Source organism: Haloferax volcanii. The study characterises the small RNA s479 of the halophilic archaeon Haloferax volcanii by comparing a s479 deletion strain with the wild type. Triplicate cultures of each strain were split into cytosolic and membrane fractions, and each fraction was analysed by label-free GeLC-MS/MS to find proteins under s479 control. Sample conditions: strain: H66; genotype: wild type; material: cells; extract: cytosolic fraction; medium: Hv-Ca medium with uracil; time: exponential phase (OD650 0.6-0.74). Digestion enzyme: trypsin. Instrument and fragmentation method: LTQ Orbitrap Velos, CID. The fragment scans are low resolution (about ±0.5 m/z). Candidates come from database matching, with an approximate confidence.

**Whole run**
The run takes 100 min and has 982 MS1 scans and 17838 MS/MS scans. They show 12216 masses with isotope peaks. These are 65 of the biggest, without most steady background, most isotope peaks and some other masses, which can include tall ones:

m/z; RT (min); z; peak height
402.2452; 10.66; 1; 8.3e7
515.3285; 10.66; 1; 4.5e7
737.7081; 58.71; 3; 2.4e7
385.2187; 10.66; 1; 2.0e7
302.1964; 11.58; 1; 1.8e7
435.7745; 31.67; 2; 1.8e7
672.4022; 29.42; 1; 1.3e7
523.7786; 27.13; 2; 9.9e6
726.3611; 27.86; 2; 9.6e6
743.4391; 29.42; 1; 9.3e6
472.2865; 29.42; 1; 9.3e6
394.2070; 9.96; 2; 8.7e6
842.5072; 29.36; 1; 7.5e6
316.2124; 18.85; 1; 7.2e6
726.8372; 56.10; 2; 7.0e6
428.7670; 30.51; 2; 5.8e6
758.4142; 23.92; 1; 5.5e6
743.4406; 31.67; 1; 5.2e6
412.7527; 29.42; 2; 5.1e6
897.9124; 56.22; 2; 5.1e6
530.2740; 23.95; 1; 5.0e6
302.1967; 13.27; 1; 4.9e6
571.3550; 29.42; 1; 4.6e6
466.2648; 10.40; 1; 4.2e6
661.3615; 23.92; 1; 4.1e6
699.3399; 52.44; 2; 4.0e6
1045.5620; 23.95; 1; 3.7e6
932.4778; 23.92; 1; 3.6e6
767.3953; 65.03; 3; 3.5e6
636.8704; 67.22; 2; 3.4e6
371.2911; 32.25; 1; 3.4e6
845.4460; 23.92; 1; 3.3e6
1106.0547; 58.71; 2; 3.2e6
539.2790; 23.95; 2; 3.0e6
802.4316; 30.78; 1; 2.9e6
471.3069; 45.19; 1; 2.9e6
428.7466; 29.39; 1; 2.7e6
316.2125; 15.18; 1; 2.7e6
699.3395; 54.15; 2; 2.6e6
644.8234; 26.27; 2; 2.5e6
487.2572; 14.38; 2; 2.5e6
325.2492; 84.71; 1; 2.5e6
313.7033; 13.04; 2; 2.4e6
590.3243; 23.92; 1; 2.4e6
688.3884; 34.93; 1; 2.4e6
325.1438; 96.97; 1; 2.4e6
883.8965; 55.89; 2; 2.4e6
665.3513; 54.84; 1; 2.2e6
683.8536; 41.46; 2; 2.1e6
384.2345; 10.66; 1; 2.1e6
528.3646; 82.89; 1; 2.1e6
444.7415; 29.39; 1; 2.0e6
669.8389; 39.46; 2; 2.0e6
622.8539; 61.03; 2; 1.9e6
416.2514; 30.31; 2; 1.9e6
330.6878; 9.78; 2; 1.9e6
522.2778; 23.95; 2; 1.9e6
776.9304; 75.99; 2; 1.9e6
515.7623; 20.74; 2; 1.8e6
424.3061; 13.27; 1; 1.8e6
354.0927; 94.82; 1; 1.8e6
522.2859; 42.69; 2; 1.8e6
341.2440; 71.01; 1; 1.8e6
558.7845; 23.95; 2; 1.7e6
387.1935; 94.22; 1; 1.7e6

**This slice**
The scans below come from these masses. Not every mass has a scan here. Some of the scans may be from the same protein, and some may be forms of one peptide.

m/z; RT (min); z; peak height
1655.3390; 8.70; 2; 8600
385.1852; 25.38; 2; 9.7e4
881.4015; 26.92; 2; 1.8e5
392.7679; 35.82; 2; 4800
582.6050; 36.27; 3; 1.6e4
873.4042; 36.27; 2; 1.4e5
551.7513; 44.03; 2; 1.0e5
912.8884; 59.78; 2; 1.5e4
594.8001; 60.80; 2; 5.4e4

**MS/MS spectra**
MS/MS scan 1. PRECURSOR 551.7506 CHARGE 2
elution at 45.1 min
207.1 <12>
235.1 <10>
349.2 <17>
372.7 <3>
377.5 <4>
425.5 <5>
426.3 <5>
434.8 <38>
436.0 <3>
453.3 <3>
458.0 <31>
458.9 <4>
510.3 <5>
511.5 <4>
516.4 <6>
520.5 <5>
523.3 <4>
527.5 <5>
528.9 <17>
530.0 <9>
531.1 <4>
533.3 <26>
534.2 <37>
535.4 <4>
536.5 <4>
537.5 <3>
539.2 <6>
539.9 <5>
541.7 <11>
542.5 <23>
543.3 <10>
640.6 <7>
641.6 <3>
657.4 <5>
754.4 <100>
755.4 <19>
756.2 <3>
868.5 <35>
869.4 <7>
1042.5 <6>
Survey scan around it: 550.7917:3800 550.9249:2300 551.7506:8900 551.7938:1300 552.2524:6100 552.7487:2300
Fragment annotation: {"y3 +YDR": 453.3, "y4 +G": 510.3, "y5 +F": 657.4, "y6 +P": 754.4, "y7 +N": 868.5, "y7^2": 434.8, "y8^2 +Y": 516.4, "b2 +AY": 235.1, "b3 +N": 349.2, "a2": 207.1, "p-18^2": 542.5, "y6 isotope": 755.4, "y7 isotope": 869.4}
Peptide: AYNPFGYDR
Confidence in the match: high
Runners-up: n/a

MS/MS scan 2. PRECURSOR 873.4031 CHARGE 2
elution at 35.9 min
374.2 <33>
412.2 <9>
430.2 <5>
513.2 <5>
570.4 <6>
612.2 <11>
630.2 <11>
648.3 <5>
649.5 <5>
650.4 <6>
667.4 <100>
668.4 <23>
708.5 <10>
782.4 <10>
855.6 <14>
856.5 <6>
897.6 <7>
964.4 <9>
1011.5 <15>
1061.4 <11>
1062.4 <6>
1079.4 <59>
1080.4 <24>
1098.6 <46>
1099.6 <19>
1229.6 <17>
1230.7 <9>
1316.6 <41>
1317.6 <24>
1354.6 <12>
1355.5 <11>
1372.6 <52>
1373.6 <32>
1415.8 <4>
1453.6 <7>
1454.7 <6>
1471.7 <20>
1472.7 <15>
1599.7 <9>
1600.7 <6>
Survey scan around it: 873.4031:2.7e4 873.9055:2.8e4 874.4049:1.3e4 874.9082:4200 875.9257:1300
Fragment annotation: {"y3 +VQK": 374.2, "y5 +PV": 570.4, "y6 +P": 667.4, "y7 +D": 782.4, "y8 +D": 897.6, "y9 +N": 1011.5, "y10 +S": 1098.6, "y11 +M": 1229.6, "y12 +S": 1316.6, "y13 +V": 1415.8, "y13^2": 708.5, "b5": 430.2, "b7 +SM": 648.3, "b10 +SND": 964.4, "b11 +D": 1079.4, "b14 +PPV": 1372.6, "b15 +V": 1471.7, "b16 +Q": 1599.7, "y6-17": 650.4, "b5-18": 412.2, "b7-18": 630.2, "b11-18": 1061.4, "b14-18": 1354.6, "b15-18": 1453.6, "y6 isotope": 668.4, "b11 isotope": 1080.4, "y10 isotope": 1099.6, "y11 isotope": 1230.7, "y12 isotope": 1317.6, "b14 isotope": 1373.6, "b15 isotope": 1472.7, "b16 isotope": 1600.7}
Peptide: DGGTVSMSNDDPPVVQK
Confidence in the match: high
Runners-up: n/a

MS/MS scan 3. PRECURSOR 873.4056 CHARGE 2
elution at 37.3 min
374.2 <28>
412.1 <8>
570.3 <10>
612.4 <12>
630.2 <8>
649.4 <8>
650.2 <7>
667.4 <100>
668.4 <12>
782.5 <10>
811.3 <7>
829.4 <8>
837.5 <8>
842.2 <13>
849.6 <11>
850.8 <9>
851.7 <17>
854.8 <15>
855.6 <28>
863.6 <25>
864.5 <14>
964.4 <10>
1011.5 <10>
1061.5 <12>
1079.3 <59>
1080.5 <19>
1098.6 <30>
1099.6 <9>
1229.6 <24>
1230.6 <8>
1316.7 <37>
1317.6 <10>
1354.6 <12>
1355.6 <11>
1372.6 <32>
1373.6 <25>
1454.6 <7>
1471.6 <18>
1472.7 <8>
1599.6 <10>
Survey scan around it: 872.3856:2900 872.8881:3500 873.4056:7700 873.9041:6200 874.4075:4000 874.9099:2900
Same precursor as scan 2. Recurring here: scan 2's y3, y5, y6, y7, y9, y10, y11 and y12.
Fragment annotation: {"y3 +VQK": 374.2, "y5 +PV": 570.3, "y6 +P": 667.4, "y7 +D": 782.5, "y9 +ND": 1011.5, "y10 +S": 1098.6, "y11 +M": 1229.6, "y12 +S": 1316.7, "b10": 964.4, "b11 +D": 1079.3, "b14 +PPV": 1372.6, "b15 +V": 1471.6, "b16 +Q": 1599.6, "y6-18": 649.4, "b5-18": 412.1, "b7-18": 630.2, "b11-18": 1061.5, "b14-18": 1354.6, "b15-17": 1454.6, "y6 isotope": 668.4, "y10 isotope": 1099.6, "y11 isotope": 1230.6, "y12 isotope": 1317.6, "b14-18 isotope": 1355.6, "b14 isotope": 1373.6, "b15 isotope": 1472.7}
Peptide: DGGTVSMSNDDPPVVQK
Confidence in the match: high
Runners-up: n/a

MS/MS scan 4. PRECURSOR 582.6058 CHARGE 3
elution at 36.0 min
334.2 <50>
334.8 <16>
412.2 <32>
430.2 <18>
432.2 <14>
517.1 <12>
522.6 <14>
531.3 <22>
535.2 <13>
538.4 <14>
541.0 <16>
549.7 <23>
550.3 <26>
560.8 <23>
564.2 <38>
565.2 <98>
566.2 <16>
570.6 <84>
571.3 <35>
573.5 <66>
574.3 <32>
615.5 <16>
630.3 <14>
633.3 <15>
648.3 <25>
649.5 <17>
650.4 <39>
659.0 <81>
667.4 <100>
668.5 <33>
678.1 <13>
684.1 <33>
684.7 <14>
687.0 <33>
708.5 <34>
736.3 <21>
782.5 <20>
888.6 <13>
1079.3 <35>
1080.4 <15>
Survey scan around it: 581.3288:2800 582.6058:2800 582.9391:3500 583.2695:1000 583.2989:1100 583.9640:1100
The same neutral mass as scan 3, at another charge. Shared peaks include that scan's b11, y5, y6 and y7.
Fragment annotation: {"y5": 570.6, "y6 +P": 667.4, "y6^2": 334.2, "y7 +D": 782.5, "y10^2 +SND": 549.7, "y11^2 +M": 615.5, "y12^2 +S": 659.0, "y13^2 +V": 708.5, "b5": 430.2, "b6 +S": 517.1, "b7 +M": 648.3, "b11": 1079.3, "b14^2 +PPV": 687.0, "b15^2 +V": 736.3, "b5-18": 412.2, "b7-18": 630.3, "b11-18^2": 531.3, "b14-18^2": 678.1, "y6 isotope": 668.5, "b11 isotope": 1080.4}
Peptide: DGGTVSMSNDDPPVVQK
Confidence in the match: fairly high
Runners-up: n/a

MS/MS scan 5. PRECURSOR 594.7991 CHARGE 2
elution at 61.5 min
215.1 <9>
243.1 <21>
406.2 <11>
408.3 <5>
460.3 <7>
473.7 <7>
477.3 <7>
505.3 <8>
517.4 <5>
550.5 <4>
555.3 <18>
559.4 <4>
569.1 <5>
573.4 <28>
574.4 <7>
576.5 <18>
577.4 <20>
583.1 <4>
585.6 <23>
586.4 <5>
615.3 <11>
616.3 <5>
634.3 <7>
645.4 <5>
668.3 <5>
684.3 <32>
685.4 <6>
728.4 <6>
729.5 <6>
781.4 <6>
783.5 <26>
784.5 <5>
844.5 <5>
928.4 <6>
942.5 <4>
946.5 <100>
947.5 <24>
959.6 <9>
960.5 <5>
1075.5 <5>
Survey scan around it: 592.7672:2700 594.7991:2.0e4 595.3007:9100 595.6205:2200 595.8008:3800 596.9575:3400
Fragment annotation: {"y3 +FNK": 408.3, "y4 +F": 555.3, "y5 +E": 684.3, "y6 +V": 783.5, "y7 +Y": 946.5, "y7^2": 473.7, "y8 +E": 1075.5, "b2 +LE": 243.1, "b3 +Y": 406.2, "b4 +V": 505.3, "b5 +E": 634.3, "b6 +F": 781.4, "a2": 215.1, "a4": 477.3, "p-18^2": 585.6, "y5 isotope": 685.4, "y6 isotope": 784.5, "y7 isotope": 947.5}
Peptide: LEYVEFFNK
Confidence in the match: high
Runners-up: n/a

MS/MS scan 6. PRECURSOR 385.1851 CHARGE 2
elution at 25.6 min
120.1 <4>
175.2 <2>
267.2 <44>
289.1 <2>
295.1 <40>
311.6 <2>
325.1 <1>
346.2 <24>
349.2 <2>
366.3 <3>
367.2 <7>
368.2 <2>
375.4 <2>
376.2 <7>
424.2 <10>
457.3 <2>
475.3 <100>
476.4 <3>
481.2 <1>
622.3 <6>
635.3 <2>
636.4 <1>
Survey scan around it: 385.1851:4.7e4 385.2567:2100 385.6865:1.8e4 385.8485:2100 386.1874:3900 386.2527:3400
Fragment annotation: {"y1 +R": 175.2, "y3 +GG": 289.1, "y4 +G": 346.2, "y5 +E": 475.3, "y6 +F": 622.3, "b2 +FF": 295.1, "b3 +E": 424.2, "b4 +G": 481.2, "y5-18": 457.3, "a2": 267.2, "p-18^2": 376.2, "y5 isotope": 476.4}
Peptide: FFEGGGR
Confidence in the match: high
Runners-up: n/a

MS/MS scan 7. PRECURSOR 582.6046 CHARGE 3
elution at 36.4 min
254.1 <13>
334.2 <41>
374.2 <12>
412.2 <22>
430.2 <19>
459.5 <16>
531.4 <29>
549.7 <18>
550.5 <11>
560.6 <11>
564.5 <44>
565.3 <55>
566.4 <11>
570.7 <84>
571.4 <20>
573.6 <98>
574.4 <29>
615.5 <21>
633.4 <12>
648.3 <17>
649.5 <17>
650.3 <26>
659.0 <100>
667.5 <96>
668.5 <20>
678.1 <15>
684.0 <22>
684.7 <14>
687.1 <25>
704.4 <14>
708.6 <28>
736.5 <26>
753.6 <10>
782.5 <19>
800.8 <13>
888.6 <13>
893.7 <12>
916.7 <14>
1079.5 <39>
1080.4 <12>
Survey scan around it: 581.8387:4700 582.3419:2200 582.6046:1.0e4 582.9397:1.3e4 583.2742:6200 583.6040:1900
Same neutral mass as scan 2, in a different charge state and at about the same time. Shared peaks include scan 2's b5, b7, b11, y3, y6, y7 and y13^2.
Fragment annotation: {"y3 +VQK": 374.2, "y6 +PPV": 667.5, "y6^2": 334.2, "y7 +D": 782.5, "y10^2 +SND": 549.7, "y11^2 +M": 615.5, "y12^2 +S": 659.0, "y13^2 +V": 708.6, "b5": 430.2, "b7 +SM": 648.3, "b11": 1079.5, "b14^2 +PPV": 687.1, "b15^2 +V": 736.5, "b5-18": 412.2, "b11-18^2": 531.4, "b14-18^2": 678.1, "y6 isotope": 668.5, "b11 isotope": 1080.4}
Peptide: DGGTVSMSNDDPPVVQK
Confidence in the match: high
Runners-up: n/a

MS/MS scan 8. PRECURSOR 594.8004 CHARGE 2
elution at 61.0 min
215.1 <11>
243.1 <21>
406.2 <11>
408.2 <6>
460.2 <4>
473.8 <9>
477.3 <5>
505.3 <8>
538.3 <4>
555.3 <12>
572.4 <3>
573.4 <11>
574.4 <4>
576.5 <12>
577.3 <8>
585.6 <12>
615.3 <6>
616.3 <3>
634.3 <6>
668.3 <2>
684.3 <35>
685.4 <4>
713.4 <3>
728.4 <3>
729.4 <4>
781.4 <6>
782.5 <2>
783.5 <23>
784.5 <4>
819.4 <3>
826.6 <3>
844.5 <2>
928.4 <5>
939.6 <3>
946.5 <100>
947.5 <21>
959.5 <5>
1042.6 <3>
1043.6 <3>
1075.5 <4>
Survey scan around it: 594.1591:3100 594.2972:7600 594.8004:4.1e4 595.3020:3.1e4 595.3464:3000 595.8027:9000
The same precursor as scan 5 and at about the same time. Recurring here: that scan's b6, y3, y4, y5, y6, y7, y7^2 and y8.
Fragment annotation: {"y3 +FNK": 408.2, "y4 +F": 555.3, "y5 +E": 684.3, "y6 +V": 783.5, "y7 +Y": 946.5, "y7^2": 473.8, "y8 +E": 1075.5, "b2 +LE": 243.1, "b3 +Y": 406.2, "b4 +V": 505.3, "b5 +E": 634.3, "b6 +F": 781.4, "b8 +FN": 1042.6, "a2": 215.1, "a4": 477.3, "p-18^2": 585.6, "y5 isotope": 685.4, "b6 isotope": 782.5, "y6 isotope": 784.5, "y7 isotope": 947.5, "b8 isotope": 1043.6}
Peptide: LEYVEFFNK
Confidence in the match: high
Runners-up: n/a

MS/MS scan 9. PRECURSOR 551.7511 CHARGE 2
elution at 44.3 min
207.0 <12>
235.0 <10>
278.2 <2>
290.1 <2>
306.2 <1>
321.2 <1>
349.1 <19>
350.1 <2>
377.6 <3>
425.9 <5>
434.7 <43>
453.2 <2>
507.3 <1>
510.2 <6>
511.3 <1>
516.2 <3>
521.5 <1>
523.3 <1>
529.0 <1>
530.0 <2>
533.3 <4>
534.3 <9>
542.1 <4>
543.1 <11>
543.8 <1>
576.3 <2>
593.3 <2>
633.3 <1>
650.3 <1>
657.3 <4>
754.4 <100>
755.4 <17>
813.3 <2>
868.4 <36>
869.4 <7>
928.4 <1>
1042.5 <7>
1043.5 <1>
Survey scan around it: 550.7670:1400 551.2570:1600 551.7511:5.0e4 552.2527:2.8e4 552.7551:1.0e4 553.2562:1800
The same precursor as scan 1. Recurring here: that scan's b3, y3, y4, y5, y6, y7, y7^2 and y8^2.
Fragment annotation: {"y2 +DR": 290.1, "y3 +Y": 453.2, "y4 +G": 510.2, "y5 +F": 657.3, "y6 +P": 754.4, "y6^2": 377.6, "y7 +N": 868.4, "y7^2": 434.7, "y8^2 +Y": 516.2, "b2 +AY": 235.0, "b3 +N": 349.1, "b5 +PF": 593.3, "b6 +G": 650.3, "b7 +Y": 813.3, "y7-18^2": 425.9, "b5-17": 576.3, "a2": 207.0, "a3": 321.2, "p-18^2": 543.1, "b3 isotope": 350.1, "y4 isotope": 511.3, "y6 isotope": 755.4, "y7 isotope": 869.4}
Peptide: AYNPFGYDR
Confidence in the match: high
Runners-up: n/a

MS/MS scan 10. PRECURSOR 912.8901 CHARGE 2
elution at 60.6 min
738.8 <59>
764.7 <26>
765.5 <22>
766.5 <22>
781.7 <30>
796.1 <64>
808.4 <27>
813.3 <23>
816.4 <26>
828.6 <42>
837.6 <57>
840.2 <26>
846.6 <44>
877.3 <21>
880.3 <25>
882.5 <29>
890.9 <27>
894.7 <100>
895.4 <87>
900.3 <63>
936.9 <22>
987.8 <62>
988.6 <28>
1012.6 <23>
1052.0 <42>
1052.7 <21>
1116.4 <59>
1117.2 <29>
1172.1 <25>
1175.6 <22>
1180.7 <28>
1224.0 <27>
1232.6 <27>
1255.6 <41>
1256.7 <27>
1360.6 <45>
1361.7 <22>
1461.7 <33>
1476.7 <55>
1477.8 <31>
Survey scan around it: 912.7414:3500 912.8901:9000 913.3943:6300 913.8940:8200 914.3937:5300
Relative to scan 9, this peptide measures about 722.28 Da heavier. Recurring here: that scan's b7. Moved by the same mass, divided by the ion's charge: that scan's y2 to 1012.6 (y8 here), y3 to 1175.6 (y9 here), y4 to 1232.6 (y10 here), y6 to 1476.7 (y12 here), y6^2 to 738.8 (y12^2 here).
Fragment annotation: {"y8": 1012.6, "y9 +Y": 1175.6, "y10 +G": 1232.6, "y12 +PF": 1476.7, "y12^2": 738.8, "y13^2 +N": 796.1, "b7": 813.3, "b11": 1360.6, "b12 +T": 1461.7, "b14^2 +TE": 846.6, "b11 isotope": 1361.7, "y12 isotope": 1477.8}
Peptide: AYNPFGYDREFTTED
Confidence in the match: high
Runners-up: n/a

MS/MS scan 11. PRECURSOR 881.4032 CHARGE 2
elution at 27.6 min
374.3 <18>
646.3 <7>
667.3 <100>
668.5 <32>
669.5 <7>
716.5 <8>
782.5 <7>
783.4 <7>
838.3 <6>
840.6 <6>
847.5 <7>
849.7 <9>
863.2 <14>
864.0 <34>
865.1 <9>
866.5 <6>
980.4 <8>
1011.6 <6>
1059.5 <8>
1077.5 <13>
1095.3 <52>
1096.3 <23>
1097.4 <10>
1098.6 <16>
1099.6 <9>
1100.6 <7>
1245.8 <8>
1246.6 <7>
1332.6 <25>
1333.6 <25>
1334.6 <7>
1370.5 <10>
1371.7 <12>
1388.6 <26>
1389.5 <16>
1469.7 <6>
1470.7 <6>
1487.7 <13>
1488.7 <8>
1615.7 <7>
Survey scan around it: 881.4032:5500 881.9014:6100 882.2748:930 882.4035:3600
Against scan 3, the neutral mass is about 16.00 Da heavier. The peaks in common include scan 3's y3, y6, y7, y9 and y10. Shifted by that mass: that scan's b10 to 980.4, b11 to 1095.3, b14 to 1388.6, b15 to 1487.7, b16 to 1615.7.
Fragment annotation: {"y3 +VQK": 374.3, "y6 +PPV": 667.3, "y7 +D": 782.5, "y9 +ND": 1011.6, "y10 +S": 1098.6, "y11 +M(ox)": 1245.8, "y12 +S": 1332.6, "y13^2 +V": 716.5, "b10": 980.4, "b11 +D": 1095.3, "b14 +PPV": 1388.6, "b15 +V": 1487.7, "b16 +Q": 1615.7, "b7-18": 646.3, "b9-18": 847.5, "b11-18": 1077.5, "b14-18": 1370.5, "b14-17": 1371.7, "b15-18": 1469.7, "y6 isotope": 668.5, "b11 isotope": 1096.3, "y10 isotope": 1099.6, "y12 isotope": 1333.6, "b14 isotope": 1389.5, "b15 isotope": 1488.7}
Peptide: DGGTVSM(ox)SNDDPPVVQK
Confidence in the match: high
Runners-up: n/a

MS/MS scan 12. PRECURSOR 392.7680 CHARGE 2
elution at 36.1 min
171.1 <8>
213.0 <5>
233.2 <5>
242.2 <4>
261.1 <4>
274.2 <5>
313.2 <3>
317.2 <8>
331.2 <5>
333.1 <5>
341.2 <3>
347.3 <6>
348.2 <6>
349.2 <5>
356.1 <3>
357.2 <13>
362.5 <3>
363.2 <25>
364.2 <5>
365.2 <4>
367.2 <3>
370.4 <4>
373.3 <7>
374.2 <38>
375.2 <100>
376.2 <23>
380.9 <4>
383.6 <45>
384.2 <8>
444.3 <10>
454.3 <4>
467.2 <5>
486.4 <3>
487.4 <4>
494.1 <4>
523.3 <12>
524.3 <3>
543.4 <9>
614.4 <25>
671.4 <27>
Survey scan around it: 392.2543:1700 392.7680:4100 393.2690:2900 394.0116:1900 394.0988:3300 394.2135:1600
Fragment annotation: {"y3 +IAK": 331.2, "y4 +L": 444.3, "y5 +V": 543.4, "y6 +A": 614.4, "y7 +G": 671.4, "b2 +LG": 171.1, "b3 +A": 242.2, "b4 +V": 341.2, "b5 +L": 454.3, "p-18^2": 383.6}
Peptide: LGAVLIAK
Confidence in the match: high
Runners-up: n/a

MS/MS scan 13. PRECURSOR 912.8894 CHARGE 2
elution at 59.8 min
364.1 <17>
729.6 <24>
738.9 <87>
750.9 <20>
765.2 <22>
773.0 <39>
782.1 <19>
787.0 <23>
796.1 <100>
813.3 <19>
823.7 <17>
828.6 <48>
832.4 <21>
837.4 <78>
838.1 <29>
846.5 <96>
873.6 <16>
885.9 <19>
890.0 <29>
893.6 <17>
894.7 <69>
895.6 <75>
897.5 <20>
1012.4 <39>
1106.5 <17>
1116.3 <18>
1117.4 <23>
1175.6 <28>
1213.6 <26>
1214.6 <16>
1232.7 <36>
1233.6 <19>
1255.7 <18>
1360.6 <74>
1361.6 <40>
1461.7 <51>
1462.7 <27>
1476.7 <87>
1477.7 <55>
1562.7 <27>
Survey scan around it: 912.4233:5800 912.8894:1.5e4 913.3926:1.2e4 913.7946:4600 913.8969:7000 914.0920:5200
Same precursor as scan 10. Shared peaks include that scan's b12, b14^2, y8, y9, y10, y12, y12^2 and y13^2.
Fragment annotation: {"y3 +TED": 364.1, "y7": 897.5, "y8 +D": 1012.4, "y9 +Y": 1175.6, "y10 +G": 1232.7, "y12 +PF": 1476.7, "y12^2": 738.9, "y13^2 +N": 796.1, "b7": 813.3, "b10 +DRE": 1213.6, "b11 +F": 1360.6, "b12 +T": 1461.7, "b13 +T": 1562.7, "b13^2": 782.1, "b14^2 +E": 846.5, "y13-18^2": 787.0, "b10 isotope": 1214.6, "y10 isotope": 1233.6, "b11 isotope": 1361.6, "b12 isotope": 1462.7, "y12 isotope": 1477.7}
Peptide: AYNPFGYDREFTTED
Confidence in the match: high
Runners-up: n/a

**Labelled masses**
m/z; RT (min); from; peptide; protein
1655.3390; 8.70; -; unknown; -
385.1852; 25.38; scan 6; FFEGGGR; A-type ATP synthase subunit I (A0A6C0UN68)
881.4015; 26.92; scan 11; DGGTVSM(ox)SNDDPPVVQK; A-type ATP synthase subunit I (A0A6C0UN68)
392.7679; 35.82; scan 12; LGAVLIAK; A-type ATP synthase subunit I (A0A6C0UN68)
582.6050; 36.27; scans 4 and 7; DGGTVSMSNDDPPVVQK; A-type ATP synthase subunit I (A0A6C0UN68)
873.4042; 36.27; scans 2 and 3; DGGTVSMSNDDPPVVQK; A-type ATP synthase subunit I (A0A6C0UN68)
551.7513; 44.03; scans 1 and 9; AYNPFGYDR; A-type ATP synthase subunit I (A0A6C0UN68)
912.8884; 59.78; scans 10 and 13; AYNPFGYDREFTTED; A-type ATP synthase subunit I (A0A6C0UN68)
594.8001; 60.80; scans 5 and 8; LEYVEFFNK; A-type ATP synthase subunit I (A0A6C0UN68)

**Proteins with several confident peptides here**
- Scans 1, 2, 3, 4, 5, 6, 7, 8, 9, 10, 11, 12 and 13: 6 peptides of A-type ATP synthase subunit I (FQA18_05205, A0A6C0UN68). These scans cover residues 337-353, 603-610 and 703-733 of its 733 residues.